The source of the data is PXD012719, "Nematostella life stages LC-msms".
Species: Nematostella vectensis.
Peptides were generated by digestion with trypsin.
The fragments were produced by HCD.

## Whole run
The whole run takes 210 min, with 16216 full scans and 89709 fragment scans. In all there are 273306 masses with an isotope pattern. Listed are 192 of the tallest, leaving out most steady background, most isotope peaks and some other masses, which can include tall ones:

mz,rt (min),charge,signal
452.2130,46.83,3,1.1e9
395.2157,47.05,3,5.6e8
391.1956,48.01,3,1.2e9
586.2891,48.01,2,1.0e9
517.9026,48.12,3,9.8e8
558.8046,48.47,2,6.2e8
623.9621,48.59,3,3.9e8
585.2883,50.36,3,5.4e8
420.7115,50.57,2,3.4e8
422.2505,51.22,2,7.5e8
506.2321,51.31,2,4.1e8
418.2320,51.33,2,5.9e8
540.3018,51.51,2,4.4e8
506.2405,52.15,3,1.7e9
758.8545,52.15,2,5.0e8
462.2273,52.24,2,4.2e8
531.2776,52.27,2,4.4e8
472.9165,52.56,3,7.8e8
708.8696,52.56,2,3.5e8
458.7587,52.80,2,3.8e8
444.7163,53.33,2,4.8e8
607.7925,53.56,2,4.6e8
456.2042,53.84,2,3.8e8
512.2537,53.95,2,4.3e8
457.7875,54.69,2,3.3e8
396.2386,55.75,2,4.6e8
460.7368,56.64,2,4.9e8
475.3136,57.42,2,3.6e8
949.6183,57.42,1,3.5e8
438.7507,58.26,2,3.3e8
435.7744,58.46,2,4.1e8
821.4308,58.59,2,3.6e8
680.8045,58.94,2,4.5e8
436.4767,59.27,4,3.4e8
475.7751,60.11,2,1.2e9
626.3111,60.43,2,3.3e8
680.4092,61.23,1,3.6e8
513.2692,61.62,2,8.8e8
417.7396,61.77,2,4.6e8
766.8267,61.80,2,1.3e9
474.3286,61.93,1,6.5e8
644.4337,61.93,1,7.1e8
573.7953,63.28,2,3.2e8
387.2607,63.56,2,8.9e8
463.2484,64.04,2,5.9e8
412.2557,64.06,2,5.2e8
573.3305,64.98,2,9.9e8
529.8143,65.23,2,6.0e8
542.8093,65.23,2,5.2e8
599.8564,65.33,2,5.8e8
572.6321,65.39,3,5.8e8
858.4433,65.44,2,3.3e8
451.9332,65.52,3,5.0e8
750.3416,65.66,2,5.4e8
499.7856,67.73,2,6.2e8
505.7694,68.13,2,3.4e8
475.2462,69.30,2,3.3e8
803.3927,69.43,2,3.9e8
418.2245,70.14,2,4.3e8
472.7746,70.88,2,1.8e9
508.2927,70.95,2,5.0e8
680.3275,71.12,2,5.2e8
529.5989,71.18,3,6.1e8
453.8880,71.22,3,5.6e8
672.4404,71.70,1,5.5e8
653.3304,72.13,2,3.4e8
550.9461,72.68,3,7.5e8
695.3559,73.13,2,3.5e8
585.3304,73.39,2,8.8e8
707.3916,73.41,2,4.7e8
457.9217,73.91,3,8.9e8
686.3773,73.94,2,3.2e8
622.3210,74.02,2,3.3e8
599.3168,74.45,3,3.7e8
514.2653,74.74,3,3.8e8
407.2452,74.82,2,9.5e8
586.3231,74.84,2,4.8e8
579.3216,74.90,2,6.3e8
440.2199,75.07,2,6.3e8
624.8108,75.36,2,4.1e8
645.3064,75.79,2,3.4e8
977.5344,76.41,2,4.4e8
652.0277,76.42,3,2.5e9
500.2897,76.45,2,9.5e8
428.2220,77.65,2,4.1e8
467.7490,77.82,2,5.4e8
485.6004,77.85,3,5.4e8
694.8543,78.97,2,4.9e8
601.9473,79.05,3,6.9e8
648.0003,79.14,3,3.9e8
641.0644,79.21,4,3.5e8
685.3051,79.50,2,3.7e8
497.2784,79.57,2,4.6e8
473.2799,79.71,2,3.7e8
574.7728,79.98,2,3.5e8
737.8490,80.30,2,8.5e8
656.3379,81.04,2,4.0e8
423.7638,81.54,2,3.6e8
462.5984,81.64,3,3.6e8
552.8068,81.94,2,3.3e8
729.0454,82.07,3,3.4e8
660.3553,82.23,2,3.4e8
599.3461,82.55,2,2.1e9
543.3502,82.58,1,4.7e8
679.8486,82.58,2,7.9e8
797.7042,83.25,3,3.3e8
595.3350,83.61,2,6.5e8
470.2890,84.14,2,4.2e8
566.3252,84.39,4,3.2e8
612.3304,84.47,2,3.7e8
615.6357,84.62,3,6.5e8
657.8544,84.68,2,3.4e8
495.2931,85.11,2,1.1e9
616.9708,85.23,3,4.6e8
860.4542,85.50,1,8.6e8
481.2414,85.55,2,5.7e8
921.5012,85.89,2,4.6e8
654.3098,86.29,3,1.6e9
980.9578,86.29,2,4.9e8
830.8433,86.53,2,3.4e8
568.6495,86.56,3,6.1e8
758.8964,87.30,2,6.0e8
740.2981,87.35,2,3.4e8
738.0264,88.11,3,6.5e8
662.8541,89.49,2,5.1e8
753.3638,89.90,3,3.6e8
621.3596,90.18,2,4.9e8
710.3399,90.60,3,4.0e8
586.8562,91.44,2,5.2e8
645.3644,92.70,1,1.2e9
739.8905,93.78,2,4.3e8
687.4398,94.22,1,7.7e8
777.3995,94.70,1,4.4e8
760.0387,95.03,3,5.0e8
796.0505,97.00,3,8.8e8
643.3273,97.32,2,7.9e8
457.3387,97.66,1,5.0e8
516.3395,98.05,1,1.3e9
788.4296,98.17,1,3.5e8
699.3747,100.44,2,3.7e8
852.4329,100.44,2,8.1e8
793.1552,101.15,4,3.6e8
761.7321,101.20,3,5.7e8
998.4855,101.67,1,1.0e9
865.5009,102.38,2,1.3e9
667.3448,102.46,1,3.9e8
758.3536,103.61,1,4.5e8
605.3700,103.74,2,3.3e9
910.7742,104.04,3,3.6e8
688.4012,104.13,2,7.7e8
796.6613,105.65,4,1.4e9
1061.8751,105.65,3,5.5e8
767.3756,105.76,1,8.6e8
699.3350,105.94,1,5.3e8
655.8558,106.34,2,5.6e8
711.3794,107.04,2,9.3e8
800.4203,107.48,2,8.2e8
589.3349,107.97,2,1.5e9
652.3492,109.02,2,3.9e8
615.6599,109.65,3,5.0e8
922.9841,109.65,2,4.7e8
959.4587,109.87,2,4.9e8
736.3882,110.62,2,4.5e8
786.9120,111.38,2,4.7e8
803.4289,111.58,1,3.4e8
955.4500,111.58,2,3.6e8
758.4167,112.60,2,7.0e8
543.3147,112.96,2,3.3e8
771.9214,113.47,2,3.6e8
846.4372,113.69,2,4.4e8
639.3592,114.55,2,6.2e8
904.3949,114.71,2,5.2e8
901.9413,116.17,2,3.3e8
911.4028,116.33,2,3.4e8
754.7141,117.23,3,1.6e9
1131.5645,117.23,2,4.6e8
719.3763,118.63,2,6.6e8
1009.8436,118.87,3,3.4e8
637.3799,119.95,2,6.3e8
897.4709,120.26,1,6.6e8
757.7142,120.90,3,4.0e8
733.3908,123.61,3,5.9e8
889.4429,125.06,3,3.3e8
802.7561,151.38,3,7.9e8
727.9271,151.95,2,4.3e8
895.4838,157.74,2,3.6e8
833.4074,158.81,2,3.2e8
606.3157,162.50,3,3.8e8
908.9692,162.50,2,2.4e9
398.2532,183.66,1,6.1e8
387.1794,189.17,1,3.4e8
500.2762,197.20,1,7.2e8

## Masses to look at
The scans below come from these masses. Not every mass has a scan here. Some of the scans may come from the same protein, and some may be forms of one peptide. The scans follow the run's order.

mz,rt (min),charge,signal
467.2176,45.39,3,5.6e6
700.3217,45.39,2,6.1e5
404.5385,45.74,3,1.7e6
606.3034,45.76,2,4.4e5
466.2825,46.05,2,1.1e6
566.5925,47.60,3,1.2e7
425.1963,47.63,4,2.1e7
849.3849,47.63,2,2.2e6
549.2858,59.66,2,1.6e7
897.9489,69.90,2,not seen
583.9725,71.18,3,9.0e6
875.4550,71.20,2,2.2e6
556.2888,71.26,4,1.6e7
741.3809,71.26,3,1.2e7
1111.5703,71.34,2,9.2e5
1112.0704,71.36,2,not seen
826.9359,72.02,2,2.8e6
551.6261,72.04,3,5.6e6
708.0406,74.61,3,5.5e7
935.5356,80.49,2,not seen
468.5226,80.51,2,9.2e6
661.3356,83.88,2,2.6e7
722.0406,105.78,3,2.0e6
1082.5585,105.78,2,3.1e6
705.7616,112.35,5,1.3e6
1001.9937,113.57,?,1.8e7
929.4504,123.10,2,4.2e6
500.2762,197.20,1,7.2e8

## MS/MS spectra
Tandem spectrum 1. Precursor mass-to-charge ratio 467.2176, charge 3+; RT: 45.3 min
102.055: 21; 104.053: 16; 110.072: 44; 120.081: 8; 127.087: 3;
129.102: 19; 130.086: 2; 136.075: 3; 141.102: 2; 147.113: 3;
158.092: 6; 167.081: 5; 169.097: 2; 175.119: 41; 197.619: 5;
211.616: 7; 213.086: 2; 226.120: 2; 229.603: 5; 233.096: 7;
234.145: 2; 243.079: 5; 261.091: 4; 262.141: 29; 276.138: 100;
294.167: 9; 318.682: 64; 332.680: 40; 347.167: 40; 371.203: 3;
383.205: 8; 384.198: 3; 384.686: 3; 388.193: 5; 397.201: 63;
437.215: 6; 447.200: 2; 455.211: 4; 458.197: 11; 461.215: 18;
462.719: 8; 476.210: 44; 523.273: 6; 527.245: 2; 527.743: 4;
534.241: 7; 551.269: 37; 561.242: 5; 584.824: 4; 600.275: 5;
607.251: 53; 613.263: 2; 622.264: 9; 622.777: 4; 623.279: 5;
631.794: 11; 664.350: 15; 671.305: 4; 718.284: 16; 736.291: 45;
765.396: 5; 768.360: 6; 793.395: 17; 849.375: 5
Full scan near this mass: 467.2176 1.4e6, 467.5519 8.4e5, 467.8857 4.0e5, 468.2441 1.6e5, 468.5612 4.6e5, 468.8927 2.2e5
Potential peptides:
1) HRQEIEMEGDR, 99%
Assigned peaks:
y1: 175.119
y3: 347.167
y4: 476.210
y5: 607.251
y6: 736.291
y7: 849.375
y10^2: 631.794
b2: 294.167
b3^2: 211.616
b4: 551.269
b4^2: 276.138
b5: 664.350
b5^2: 332.680
b6: 793.395
b6^2: 397.201
b7^2: 462.719
b8^2: 527.245
b10^2: 613.263
y1-17: 158.092
y4-18: 458.197
y4-18^2: 229.603
y6-18: 718.284
y10-17^2: 623.279
b4-17: 534.241
b6-18^2: 388.193
a4: 523.273
a6: 765.396
p-18^3: 461.215
EM-28 internal: 233.096
EM-18 internal: 243.079
EM internal: 261.091
E immonium: 102.055
M immonium: 104.053
H immonium: 110.072

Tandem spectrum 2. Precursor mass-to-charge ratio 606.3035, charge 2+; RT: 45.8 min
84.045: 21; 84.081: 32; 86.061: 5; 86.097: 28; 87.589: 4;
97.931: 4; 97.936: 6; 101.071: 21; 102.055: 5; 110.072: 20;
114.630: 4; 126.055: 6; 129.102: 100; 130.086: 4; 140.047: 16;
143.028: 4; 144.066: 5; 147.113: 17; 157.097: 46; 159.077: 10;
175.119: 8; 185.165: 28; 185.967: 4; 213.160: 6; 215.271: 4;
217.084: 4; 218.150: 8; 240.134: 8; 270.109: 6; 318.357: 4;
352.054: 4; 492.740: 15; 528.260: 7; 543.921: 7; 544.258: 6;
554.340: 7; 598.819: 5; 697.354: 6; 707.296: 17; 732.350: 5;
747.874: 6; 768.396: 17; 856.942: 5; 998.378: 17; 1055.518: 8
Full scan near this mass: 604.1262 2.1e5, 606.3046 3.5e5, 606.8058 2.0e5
Potential peptides:
1) GVASEADQHVAK, 99%
Assigned peaks:
y1: 147.113
y2: 218.150
y7: 768.396
y9^2: 492.740
y10: 1055.518
y10^2: 528.260
b2: 157.097
y1-17: 130.086
a2: 129.102
AS internal: 159.077
SE internal: 217.084
E-18 immonium: 84.045
K-17 immonium: 84.081
Q immonium: 101.071
E immonium: 102.055
H immonium: 110.072

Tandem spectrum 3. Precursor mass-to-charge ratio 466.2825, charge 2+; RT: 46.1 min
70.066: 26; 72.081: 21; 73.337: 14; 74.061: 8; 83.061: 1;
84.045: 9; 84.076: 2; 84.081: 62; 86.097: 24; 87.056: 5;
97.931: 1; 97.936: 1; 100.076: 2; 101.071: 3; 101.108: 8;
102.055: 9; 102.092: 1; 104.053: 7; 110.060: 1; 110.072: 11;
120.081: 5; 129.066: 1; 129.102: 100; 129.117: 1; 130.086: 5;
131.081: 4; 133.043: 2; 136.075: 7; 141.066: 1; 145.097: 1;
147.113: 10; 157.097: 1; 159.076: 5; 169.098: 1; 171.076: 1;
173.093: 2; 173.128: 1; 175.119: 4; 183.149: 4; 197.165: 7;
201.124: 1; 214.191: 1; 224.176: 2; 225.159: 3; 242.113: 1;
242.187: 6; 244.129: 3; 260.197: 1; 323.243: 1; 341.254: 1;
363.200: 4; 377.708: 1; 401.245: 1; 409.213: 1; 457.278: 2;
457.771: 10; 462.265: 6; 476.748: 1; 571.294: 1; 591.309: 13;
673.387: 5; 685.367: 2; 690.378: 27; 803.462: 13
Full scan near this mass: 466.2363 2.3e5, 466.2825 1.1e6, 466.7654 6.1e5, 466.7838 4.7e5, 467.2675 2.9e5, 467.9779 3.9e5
Potential peptides:
1) KLVEVTSR, 99%
Assigned peaks:
y1: 175.119
y3: 363.200
y4: 462.265
y5: 591.309
y6: 690.378
y7: 803.462
b2: 242.187
b3: 341.254
b2-18: 224.176
b2-17: 225.159
b3-18: 323.243
a1: 101.108
a2: 214.191
p-18^2: 457.278
p-17^2: 457.771
V immonium: 72.081
T immonium: 74.061
E-18 immonium: 84.045
K-17 immonium: 84.081
L/I immonium: 86.097
E immonium: 102.055

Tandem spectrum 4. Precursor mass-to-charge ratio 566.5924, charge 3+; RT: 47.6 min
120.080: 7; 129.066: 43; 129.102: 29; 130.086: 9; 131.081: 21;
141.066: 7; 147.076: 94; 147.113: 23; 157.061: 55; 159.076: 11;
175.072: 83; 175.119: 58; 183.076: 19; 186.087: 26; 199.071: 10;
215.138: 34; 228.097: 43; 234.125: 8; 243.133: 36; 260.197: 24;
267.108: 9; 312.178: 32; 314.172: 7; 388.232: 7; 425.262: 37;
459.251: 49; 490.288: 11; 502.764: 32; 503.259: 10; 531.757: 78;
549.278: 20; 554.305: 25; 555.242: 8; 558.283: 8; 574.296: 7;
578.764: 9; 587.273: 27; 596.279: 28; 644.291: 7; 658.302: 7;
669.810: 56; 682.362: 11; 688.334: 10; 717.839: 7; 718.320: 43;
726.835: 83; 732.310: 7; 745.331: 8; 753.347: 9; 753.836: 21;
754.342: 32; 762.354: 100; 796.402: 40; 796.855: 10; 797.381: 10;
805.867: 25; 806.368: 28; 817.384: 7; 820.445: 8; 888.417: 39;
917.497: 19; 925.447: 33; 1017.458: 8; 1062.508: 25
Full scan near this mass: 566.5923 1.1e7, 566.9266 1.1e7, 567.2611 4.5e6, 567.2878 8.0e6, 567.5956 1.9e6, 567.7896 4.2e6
Potential peptides:
1) SSANFEHENQELHR, 99%
Assigned peaks:
y1: 175.119
y2: 312.178
y3: 425.262
y4: 554.305
y5: 682.362
y6: 796.402
y7: 925.447
y8: 1062.508
y8^2: 531.757
y9^2: 596.279
y10^2: 669.810
y11^2: 726.835
y12^2: 762.354
y13^2: 805.867
b2: 175.072
y9-18^2: 587.273
y11-17^2: 718.320
y12-18^2: 753.347
y12-17^2: 753.836
y13-18^2: 796.855
b2-18: 157.061
b3-18: 228.097
a2: 147.076
SA-28 internal: 131.081
SA-18 internal: 141.066
SA internal: 159.076
AN internal: 186.087
EL-28 internal: 215.138
EL internal: 243.133
EH internal: 267.108
F immonium: 120.080
y12-17^2 iso1: 754.342
y13^2 iso1: 806.368

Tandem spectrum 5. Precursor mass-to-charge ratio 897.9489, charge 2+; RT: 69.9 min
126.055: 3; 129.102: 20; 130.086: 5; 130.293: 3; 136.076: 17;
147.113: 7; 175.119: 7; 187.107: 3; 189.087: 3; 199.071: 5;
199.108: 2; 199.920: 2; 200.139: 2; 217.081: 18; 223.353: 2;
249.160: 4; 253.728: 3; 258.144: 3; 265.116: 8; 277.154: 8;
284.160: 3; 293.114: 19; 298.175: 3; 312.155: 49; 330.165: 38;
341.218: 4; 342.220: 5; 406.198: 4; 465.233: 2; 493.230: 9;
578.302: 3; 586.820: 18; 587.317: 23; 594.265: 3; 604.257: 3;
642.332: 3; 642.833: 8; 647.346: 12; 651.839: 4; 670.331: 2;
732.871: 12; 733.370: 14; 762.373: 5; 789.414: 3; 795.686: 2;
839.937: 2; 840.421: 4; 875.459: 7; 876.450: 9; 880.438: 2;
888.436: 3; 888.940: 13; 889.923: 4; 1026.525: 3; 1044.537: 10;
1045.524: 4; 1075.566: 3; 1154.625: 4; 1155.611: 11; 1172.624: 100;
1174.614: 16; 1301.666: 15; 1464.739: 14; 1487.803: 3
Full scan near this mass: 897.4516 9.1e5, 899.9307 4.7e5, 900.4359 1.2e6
Potential peptides:
1) DTIYEPTVLDRESQK via the M+1 peak, 99%
Assigned peaks:
y1: 147.113
y5: 647.346
y6: 762.373
y7: 875.459
y9: 1075.566
y10: 1172.624
y10^2: 586.820
y11: 1301.666
y12: 1464.739
y12^2: 732.871
y13^2: 789.414
y14^2: 839.937
b2: 217.081
b3: 330.165
b4: 493.230
y1-18: 129.102
y1-17: 130.086
y2-17: 258.144
y10-18: 1154.625
y10-17: 1155.611
y10-17^2: 578.302
y11-18^2: 642.332
b2-18: 199.071
b3-18: 312.155
b5-18: 604.257
a2: 189.087
a4: 465.233
p-18^2: 888.436
p-17^2: 888.940
PT internal: 199.108
IY-28 internal: 249.160
YE-28 internal: 265.116
IY internal: 277.154
YE internal: 293.114
PTV internal: 298.175
IYE internal: 406.198
Y immonium: 136.076
y10^2 iso1: 587.317
y11-18^2 iso1: 642.833
y12^2 iso1: 733.370

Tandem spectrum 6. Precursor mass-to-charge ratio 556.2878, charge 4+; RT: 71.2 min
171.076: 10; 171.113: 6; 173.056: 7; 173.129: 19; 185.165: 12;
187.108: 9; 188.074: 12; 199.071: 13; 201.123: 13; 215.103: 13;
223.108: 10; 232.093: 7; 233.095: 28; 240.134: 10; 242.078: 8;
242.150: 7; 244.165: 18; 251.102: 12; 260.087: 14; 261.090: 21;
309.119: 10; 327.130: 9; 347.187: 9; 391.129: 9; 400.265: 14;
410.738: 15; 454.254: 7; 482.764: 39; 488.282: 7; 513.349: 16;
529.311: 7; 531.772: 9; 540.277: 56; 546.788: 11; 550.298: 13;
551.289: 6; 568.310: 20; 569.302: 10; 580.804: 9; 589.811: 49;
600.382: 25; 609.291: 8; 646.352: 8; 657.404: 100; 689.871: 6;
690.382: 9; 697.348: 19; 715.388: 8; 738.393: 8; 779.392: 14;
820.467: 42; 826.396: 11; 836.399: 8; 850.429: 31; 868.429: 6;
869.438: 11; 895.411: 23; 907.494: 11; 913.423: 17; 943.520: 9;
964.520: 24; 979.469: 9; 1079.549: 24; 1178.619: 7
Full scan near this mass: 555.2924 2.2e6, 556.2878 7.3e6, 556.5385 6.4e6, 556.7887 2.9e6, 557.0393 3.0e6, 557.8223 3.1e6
Potential peptides:
1) ESQKLEESLVDGSYGSIRPK, 99%
Assigned peaks:
y2: 244.165
y3: 400.265
y4: 513.349
y5: 600.382
y6: 657.404
y7: 820.467
y7^2: 410.738
y8: 907.494
y8^2: 454.254
y9: 964.520
y9^2: 482.764
y10: 1079.549
y10^2: 540.277
y11: 1178.619
y11^2: 589.811
y12^2: 646.352
y13^2: 689.871
y11-18^2: 580.804
b2-18: 199.071
b3-18: 327.130
b5-18: 568.310
b6-18: 697.348
b7-18: 826.396
b8-18: 913.423
DG internal: 173.056
SL-28 internal: 173.129
VD-28 internal: 187.108
SL internal: 201.123
VD internal: 215.103
SY-28 internal: 223.108
DGS-18 internal: 242.078
SY internal: 251.102
DGS internal: 260.087

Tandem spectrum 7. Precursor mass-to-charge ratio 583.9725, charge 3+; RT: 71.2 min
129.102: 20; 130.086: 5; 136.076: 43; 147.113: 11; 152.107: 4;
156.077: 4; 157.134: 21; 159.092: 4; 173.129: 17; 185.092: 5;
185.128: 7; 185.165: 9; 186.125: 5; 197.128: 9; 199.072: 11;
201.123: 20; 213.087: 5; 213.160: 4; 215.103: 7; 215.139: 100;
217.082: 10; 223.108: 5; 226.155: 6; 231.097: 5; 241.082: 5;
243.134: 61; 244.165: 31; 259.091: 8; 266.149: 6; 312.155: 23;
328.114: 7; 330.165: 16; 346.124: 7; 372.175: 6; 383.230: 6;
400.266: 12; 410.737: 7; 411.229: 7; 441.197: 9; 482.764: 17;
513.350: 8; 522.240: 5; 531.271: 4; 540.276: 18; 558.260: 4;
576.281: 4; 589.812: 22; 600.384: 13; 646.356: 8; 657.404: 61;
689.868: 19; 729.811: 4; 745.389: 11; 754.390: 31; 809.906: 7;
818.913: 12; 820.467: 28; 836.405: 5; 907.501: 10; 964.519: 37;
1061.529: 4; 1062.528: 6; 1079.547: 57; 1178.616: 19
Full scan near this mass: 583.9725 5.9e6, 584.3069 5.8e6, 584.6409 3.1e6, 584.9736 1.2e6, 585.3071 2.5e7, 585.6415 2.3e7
Compared with scan 6, the neutral mass is about 472.23 Da lighter. Recurring here: that scan's y9, y9^2, y10, y10^2, y11, y11^2, y12^2 and y13^2.
Potential peptides:
1) LEESLVDGSYGSIRPK, 99%
Assigned peaks:
y1: 147.113
y2: 244.165
y3: 400.266
y4: 513.350
y5: 600.384
y6: 657.404
y7: 820.467
y7^2: 410.737
y8: 907.501
y9: 964.519
y9^2: 482.764
y10: 1079.547
y10^2: 540.276
y11: 1178.616
y11^2: 589.812
y12^2: 646.356
y13^2: 689.868
y14^2: 754.390
y15^2: 818.913
b2: 243.134
b3: 372.175
y1-18: 129.102
y1-17: 130.086
y2-18: 226.155
y10-18: 1061.529
y10-17: 1062.528
y10-18^2: 531.271
y14-18^2: 745.389
y15-18^2: 809.906
b4-18: 441.197
a2: 215.139
SL-28 internal: 173.129
LV-28 internal: 185.165
ES-18 internal: 199.072
SL internal: 201.123
LV internal: 213.160
VD internal: 215.103
ES internal: 217.082
EE-28 internal: 231.097
EE-18 internal: 241.082
EE internal: 259.091
ESL-18 internal: 312.155
EES-18 internal: 328.114
ESL internal: 330.165
EES internal: 346.124
Y immonium: 136.076

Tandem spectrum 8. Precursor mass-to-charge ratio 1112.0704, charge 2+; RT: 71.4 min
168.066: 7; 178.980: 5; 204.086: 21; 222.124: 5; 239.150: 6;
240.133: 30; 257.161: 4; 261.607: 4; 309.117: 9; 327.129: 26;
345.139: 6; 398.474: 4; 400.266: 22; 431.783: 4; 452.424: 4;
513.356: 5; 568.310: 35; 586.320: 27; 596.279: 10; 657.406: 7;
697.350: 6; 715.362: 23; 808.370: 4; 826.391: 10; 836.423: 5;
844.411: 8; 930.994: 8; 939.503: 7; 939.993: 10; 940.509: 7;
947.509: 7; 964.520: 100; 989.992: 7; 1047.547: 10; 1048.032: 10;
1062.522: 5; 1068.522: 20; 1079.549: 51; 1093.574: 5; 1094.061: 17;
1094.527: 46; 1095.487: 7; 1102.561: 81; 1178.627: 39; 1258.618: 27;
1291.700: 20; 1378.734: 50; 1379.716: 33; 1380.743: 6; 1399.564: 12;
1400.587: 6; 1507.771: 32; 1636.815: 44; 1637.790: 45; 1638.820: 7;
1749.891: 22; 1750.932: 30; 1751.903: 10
Potential peptides:
1) ESQKLEESLVDGSYGSIRPK via the M+1 peak, 99%
Assigned peaks:
y3: 400.266
y4: 513.356
y6: 657.406
y9: 964.520
y10: 1079.549
y11: 1178.627
y12: 1291.700
y13: 1378.734
y14: 1507.771
y15: 1636.815
y16: 1749.891
y17^2: 939.503
b3: 345.139
b5: 586.320
b6: 715.362
b7: 844.411
b11: 1258.618
b18^2: 989.992
y10-17: 1062.522
y17-17^2: 930.994
b3-18: 327.129
b5-18: 568.310
b6-18: 697.350
b7-18: 826.391
p-18^2: 1102.561
QK internal: 257.161

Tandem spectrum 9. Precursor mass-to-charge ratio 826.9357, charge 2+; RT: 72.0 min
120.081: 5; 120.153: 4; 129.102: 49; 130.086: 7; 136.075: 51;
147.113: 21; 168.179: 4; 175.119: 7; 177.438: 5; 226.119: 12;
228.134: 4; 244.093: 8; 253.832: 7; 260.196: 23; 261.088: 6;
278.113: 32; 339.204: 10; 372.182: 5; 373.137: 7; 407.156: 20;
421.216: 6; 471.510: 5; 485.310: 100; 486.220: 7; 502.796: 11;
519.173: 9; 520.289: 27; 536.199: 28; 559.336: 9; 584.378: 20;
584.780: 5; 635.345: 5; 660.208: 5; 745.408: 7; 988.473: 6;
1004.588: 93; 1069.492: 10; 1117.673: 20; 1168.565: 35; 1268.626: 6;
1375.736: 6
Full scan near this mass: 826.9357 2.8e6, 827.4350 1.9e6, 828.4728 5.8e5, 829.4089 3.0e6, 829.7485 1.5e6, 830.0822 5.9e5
Potential peptides:
1) YNEELPSHVVPQLK, 99%
Assigned peaks:
y1: 147.113
y2: 260.196
y4: 485.310
y5: 584.378
y9: 1004.588
y9^2: 502.796
y10: 1117.673
y10^2: 559.336
y13^2: 745.408
b2: 278.113
b3: 407.156
b4: 536.199
b9: 1069.492
b10: 1168.565
b10^2: 584.780
y1-18: 129.102
y1-17: 130.086
b2-17: 261.088
b4-17: 519.173
PQ internal: 226.119
NE internal: 244.093
PQL internal: 339.204
NEE internal: 373.137
PSHV internal: 421.216
NEEL internal: 486.220
PSHVV internal: 520.289
Y immonium: 136.075

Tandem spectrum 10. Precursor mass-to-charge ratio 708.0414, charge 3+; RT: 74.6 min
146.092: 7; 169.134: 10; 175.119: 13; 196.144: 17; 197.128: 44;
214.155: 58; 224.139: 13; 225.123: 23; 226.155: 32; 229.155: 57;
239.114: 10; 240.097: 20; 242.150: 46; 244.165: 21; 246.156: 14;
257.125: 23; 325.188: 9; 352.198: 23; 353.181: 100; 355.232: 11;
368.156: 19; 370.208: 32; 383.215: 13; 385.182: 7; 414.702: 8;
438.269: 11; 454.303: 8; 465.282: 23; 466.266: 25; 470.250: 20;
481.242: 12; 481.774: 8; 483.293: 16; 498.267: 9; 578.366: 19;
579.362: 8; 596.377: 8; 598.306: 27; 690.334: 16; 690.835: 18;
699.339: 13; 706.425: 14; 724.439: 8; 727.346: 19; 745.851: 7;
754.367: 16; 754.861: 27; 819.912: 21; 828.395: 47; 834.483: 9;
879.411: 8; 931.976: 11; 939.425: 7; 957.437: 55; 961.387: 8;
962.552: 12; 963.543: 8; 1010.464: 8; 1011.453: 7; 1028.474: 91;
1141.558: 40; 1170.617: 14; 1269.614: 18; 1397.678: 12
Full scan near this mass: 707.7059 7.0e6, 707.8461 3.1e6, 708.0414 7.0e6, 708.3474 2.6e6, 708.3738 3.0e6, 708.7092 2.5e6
Potential peptides:
1) QIQILQQQLAETEQSHAR via the M+1 peak, 99%
Assigned peaks:
y1: 175.119
y2: 246.156
y3: 383.215
y4: 470.250
y5: 598.306
y6: 727.346
y7: 828.395
y7^2: 414.702
y8: 957.437
y9: 1028.474
y10: 1141.558
y11: 1269.614
y12: 1397.678
y12^2: 699.339
y14^2: 819.912
b2: 242.150
b3: 370.208
b4: 483.293
b5: 596.377
b6: 724.439
y8-18: 939.425
y9-18: 1010.464
y9-17: 1011.453
y12-18^2: 690.334
y13-18^2: 754.367
y13-17^2: 754.861
y16-17^2: 931.976
b2-18: 224.139
b2-17: 225.123
b3-18: 352.198
b3-17: 353.181
b4-18: 465.282
b4-17: 466.266
b5-18: 578.366
b6-18: 706.425
b7-18: 834.483
a2: 214.155
QQ internal: 257.125
IQI internal: 355.232
QQQ internal: 385.182
LQQQ internal: 498.267
y12-18^2 iso1: 690.835

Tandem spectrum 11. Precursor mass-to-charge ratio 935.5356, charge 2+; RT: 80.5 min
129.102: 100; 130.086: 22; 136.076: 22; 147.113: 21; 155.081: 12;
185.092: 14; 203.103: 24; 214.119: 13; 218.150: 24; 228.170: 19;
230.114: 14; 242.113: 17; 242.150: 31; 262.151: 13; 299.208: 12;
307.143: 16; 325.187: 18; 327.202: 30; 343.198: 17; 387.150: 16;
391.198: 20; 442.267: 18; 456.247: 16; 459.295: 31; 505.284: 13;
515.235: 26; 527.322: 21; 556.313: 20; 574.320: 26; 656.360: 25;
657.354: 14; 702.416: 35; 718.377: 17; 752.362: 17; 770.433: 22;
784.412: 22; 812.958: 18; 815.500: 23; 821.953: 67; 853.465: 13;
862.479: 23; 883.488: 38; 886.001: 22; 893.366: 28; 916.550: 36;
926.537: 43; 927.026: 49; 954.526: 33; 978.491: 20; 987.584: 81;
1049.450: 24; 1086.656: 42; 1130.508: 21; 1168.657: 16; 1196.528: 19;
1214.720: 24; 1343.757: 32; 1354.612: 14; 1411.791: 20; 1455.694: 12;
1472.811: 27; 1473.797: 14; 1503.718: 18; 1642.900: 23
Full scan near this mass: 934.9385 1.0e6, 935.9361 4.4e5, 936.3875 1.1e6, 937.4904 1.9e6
Potential peptides:
1) VKGLEEQVATLKDQLAK, 99%
Assigned peaks:
y1: 147.113
y2: 218.150
y4: 459.295
y5: 574.320
y6: 702.416
y7: 815.500
y8: 916.550
y9: 987.584
y10: 1086.656
y11: 1214.720
y12: 1343.757
y13: 1472.811
y15: 1642.900
y15^2: 821.953
y16^2: 886.001
b2: 228.170
b5: 527.322
b6: 656.360
b7: 784.412
b8: 883.488
b9: 954.526
b11: 1168.657
b13: 1411.791
b14^2: 770.433
b16^2: 862.479
y1-18: 129.102
y1-17: 130.086
y4-17: 442.267
y5-18: 556.313
y15-18^2: 812.958
p-18^2: 926.537
p-17^2: 927.026
QL internal: 242.150
KGL internal: 299.208
EEQ internal: 387.150

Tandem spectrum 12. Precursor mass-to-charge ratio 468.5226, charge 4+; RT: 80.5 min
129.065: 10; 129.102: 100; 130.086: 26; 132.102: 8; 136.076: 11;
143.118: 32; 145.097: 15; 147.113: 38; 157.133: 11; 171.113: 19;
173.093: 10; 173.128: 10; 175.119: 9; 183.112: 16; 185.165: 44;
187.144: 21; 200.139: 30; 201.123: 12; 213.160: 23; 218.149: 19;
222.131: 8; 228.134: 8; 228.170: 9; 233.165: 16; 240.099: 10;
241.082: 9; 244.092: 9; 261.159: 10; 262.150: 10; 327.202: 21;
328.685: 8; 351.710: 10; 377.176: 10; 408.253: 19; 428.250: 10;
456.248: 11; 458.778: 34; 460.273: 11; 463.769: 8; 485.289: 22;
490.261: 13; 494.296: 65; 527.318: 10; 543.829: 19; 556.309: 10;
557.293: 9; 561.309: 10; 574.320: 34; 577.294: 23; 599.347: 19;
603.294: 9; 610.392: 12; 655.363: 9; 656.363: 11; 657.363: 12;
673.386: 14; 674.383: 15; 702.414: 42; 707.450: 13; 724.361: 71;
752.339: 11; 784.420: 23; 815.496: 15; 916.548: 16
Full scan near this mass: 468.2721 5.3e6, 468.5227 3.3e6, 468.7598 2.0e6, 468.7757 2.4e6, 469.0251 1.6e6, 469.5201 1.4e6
Potential peptides:
1) VKGLEEQVATLKDQLAK via the M+1 peak, 99%
Assigned peaks:
y1: 147.113
y2: 218.149
y5: 574.320
y6: 702.414
y6^2: 351.710
y7: 815.496
y7^2: 408.253
y8: 916.548
y8^2: 458.778
y9^2: 494.296
y10^2: 543.829
b2: 228.170
b5: 527.318
b6: 656.363
b6^2: 328.685
b7: 784.420
y1-18: 129.102
y1-17: 130.086
y2-18: 200.139
y2-17: 201.123
y5-18: 556.309
y5-17: 557.293
y9-18^2: 485.289
y11-17^2: 599.347
p-18^4: 463.769
KGLE internal: 428.250
b6 iso1: 657.363

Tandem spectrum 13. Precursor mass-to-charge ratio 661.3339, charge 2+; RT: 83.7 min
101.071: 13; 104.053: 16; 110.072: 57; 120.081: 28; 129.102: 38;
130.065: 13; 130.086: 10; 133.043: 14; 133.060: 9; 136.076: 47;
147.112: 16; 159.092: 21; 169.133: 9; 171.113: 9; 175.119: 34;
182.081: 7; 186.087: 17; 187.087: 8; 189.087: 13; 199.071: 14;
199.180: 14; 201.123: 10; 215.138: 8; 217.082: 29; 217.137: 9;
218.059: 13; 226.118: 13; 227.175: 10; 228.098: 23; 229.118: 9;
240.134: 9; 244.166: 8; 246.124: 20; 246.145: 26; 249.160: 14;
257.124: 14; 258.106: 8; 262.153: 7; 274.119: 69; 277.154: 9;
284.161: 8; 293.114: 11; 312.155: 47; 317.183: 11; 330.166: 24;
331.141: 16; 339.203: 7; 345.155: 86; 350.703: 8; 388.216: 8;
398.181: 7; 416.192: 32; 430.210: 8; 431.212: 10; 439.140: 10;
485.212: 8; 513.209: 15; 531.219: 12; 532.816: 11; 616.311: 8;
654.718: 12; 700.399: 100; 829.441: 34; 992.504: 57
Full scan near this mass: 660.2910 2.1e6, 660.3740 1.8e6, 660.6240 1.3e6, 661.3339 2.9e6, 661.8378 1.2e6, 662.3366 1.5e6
Potential peptides:
1) DTIYEPTVLDR, 99%
Assigned peaks:
y1: 175.119
y6: 700.399
y6^2: 350.703
y7: 829.441
y8: 992.504
b2: 217.082
b3: 330.166
b2-18: 199.071
b3-18: 312.155
a2: 189.087
Y immonium: 136.076

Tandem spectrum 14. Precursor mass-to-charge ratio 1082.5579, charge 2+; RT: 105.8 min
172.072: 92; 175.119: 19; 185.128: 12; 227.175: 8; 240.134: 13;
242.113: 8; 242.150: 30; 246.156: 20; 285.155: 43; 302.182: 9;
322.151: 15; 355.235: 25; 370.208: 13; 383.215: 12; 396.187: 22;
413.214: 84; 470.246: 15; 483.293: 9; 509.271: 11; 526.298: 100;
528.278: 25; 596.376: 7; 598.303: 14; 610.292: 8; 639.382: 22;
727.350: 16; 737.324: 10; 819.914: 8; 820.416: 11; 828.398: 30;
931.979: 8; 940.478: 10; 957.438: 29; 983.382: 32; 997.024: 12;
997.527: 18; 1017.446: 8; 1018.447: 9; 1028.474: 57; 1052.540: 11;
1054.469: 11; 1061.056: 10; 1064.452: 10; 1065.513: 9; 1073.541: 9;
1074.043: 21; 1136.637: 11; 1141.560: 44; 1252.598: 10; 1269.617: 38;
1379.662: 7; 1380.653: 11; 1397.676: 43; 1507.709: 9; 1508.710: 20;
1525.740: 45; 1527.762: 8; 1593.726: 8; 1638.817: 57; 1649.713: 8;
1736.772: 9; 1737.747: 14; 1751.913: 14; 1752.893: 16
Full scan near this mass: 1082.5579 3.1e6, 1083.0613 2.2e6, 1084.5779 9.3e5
Potential peptides:
1) [Carbamyl]-QIQILQQQLAETEQSHAR, 90%
Assigned peaks:
y1: 175.119
y2: 246.156
y3: 383.215
y4: 470.246
y5: 598.303
y6: 727.350
y7: 828.398
y8: 957.438
y9: 1028.474
y10: 1141.560
y11: 1269.617
y12: 1397.676
y13: 1525.740
y14: 1638.817
y14^2: 819.914
y15: 1751.913
y16^2: 940.478
y17^2: 997.024
b1: 172.072
b2: 285.155
b3: 413.214
b4: 526.298
b5: 639.382
b9: 1136.637
y11-17: 1252.598
y12-18: 1379.662
y12-17: 1380.653
y13-17: 1508.710
y16-17^2: 931.979
b3-17: 396.187
b4-17: 509.271
p-17^2: 1074.043
LA internal: 185.128
IL internal: 227.175
IQ internal: 242.150
IQI internal: 355.235
LQQ internal: 370.208
QILQ internal: 483.293
y14^2 iso1: 820.416
y17^2 iso1: 997.527

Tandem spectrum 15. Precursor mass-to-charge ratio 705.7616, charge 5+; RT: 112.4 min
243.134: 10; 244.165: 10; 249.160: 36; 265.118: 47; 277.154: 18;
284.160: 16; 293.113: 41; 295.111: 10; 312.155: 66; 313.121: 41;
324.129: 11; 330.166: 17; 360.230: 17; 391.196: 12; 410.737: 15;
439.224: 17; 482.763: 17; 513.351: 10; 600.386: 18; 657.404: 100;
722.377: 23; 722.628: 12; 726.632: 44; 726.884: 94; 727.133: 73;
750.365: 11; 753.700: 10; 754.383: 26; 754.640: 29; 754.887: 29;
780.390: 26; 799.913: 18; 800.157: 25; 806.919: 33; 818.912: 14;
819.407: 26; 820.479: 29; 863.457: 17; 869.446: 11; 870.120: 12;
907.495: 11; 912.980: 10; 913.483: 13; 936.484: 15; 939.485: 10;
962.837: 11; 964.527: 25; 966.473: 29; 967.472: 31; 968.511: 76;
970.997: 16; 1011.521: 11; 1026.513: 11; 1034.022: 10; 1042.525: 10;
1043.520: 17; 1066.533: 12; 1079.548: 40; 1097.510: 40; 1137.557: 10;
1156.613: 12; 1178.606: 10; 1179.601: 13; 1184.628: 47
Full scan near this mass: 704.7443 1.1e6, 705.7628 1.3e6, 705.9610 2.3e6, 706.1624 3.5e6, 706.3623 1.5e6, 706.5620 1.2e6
Compared with scan 6, the neutral mass is about 1302.65 Da heavier. Shared peaks include that scan's y6, y7, y7^2, y8, y9, y9^2, y10 and y11.
Potential peptides:
1) DTIYEPTVLDRESQKLEESLVDGSYGSIRPK, 99%
Assigned peaks:
y2: 244.165
y4: 513.351
y5: 600.386
y6: 657.404
y7: 820.479
y7^2: 410.737
y8: 907.495
y9: 964.527
y9^2: 482.763
y10: 1079.548
y11: 1178.606
y14^2: 754.383
y15^2: 818.912
y17^2: 939.485
y23^3: 869.446
y26^3: 968.511
y27^3: 1011.521
b3: 330.166
b28^3: 1042.525
b3-18: 312.155
b16-17^2: 936.484
y14^2 iso1: 754.887
y15^2 iso1: 819.407
y11 iso1: 1179.601

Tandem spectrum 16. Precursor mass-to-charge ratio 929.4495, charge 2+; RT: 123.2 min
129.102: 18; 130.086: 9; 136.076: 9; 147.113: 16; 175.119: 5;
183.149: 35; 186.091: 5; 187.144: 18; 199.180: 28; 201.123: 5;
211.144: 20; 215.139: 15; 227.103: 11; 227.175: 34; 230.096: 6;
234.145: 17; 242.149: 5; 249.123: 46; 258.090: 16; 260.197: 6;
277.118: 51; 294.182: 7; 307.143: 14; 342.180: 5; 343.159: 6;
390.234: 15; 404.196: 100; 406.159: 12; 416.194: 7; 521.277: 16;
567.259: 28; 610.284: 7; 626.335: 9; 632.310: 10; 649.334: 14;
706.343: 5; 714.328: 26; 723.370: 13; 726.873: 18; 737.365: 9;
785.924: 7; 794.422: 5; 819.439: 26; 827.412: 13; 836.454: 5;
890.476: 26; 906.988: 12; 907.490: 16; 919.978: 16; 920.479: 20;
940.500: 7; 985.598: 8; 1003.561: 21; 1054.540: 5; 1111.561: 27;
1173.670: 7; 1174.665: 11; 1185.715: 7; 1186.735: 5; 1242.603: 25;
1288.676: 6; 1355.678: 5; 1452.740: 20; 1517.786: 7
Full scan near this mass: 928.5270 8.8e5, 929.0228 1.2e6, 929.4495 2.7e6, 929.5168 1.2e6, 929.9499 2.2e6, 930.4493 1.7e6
Potential peptides:
1) FEEPIMGNLIFYPC[Carbamidomethyl]K, 99%
Assigned peaks:
y1: 147.113
y2: 307.143
y3: 404.196
y4: 567.259
y5: 714.328
y6: 827.412
y7: 940.500
y8: 1054.540
y9: 1111.561
y10: 1242.603
y11: 1355.678
y12: 1452.740
y12^2: 726.873
b2: 277.118
b3: 406.159
y1-18: 129.102
y1-17: 130.086
a2: 249.123
PI-28 internal: 183.149
LI-28 internal: 199.180
PI internal: 211.144
EP internal: 227.103
LI internal: 227.175
PC[Carbamidomethyl]-28 internal: 230.096
PC[Carbamidomethyl] internal: 258.090
IMGN internal: 416.194
IFYP internal: 521.277
PIMGNL internal: 626.335
Y immonium: 136.076

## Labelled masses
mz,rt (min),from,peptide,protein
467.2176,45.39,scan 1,HRQEIEMEGDR,CEP250 coiled coil domain-containing protein (A7S1K9)
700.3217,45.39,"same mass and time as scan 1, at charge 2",HRQEIEMEGDR,CEP250 coiled coil domain-containing protein (A7S1K9)
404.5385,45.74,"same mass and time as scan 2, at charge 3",GVASEADQHVAK,HTH OST-type domain-containing protein (A7T0C0)
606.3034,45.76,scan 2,GVASEADQHVAK,HTH OST-type domain-containing protein (A7T0C0)
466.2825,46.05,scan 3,KLVEVTSR,CEP250 coiled coil domain-containing protein (A7S1K9)
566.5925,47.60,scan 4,SSANFEHENQELHR,CEP250 coiled coil domain-containing protein (A7S1K9)
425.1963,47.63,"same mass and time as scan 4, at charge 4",SSANFEHENQELHR,CEP250 coiled coil domain-containing protein (A7S1K9)
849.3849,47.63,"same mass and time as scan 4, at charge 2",SSANFEHENQELHR,CEP250 coiled coil domain-containing protein (A7S1K9)
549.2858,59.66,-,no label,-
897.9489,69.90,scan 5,DTIYEPTVLDRESQK via the M+1 peak,CEP250 coiled coil domain-containing protein (A7S1K9)
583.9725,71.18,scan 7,LEESLVDGSYGSIRPK,CEP250 coiled coil domain-containing protein (A7S1K9)
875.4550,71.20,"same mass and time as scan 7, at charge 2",LEESLVDGSYGSIRPK,CEP250 coiled coil domain-containing protein (A7S1K9)
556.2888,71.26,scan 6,ESQKLEESLVDGSYGSIRPK,CEP250 coiled coil domain-containing protein (A7S1K9)
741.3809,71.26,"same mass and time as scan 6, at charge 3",ESQKLEESLVDGSYGSIRPK,CEP250 coiled coil domain-containing protein (A7S1K9)
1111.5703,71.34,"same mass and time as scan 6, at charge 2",ESQKLEESLVDGSYGSIRPK,CEP250 coiled coil domain-containing protein (A7S1K9)
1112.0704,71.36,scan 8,ESQKLEESLVDGSYGSIRPK via the M+1 peak,CEP250 coiled coil domain-containing protein (A7S1K9)
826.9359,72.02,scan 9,YNEELPSHVVPQLK,HTH OST-type domain-containing protein (A7T0C0)
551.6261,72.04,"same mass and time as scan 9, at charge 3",YNEELPSHVVPQLK,HTH OST-type domain-containing protein (A7T0C0)
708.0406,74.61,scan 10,QIQILQQQLAETEQSHAR via the M+1 peak,CEP250 coiled coil domain-containing protein (A7S1K9)
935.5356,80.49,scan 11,VKGLEEQVATLKDQLAK,CEP250 coiled coil domain-containing protein (A7S1K9)
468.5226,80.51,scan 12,VKGLEEQVATLKDQLAK via the M+1 peak,CEP250 coiled coil domain-containing protein (A7S1K9)
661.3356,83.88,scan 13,DTIYEPTVLDR,CEP250 coiled coil domain-containing protein (A7S1K9)
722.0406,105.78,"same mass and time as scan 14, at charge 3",[Carbamyl]-QIQILQQQLAETEQSHAR,CEP250 coiled coil domain-containing protein (A7S1K9)
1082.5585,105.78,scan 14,[Carbamyl]-QIQILQQQLAETEQSHAR,CEP250 coiled coil domain-containing protein (A7S1K9)
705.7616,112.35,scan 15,DTIYEPTVLDRESQKLEESLVDGSYGSIRPK,CEP250 coiled coil domain-containing protein (A7S1K9)
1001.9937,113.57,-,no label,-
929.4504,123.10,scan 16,FEEPIMGNLIFYPC[Carbamidomethyl]K,HTH OST-type domain-containing protein (A7T0C0)
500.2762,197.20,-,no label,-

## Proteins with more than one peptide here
- Scans 1, 3, 4, 5, 6, 7, 8, 10, 11, 12, 13, 14 and 15: 10 peptides of CEP250 coiled coil domain-containing protein (NEMVEDRAFT_v1g165346, A7S1K9). These scans cover residues 412-462, 485-501 and 537-567 of its 586 residues.
- Scans 2, 9 and 16: 3 peptides of HTH OST-type domain-containing protein (NEMVEDRAFT_v1g175950, A7T0C0). These scans cover residues 75-86, 243-256 and 264-278 of its 279 residues.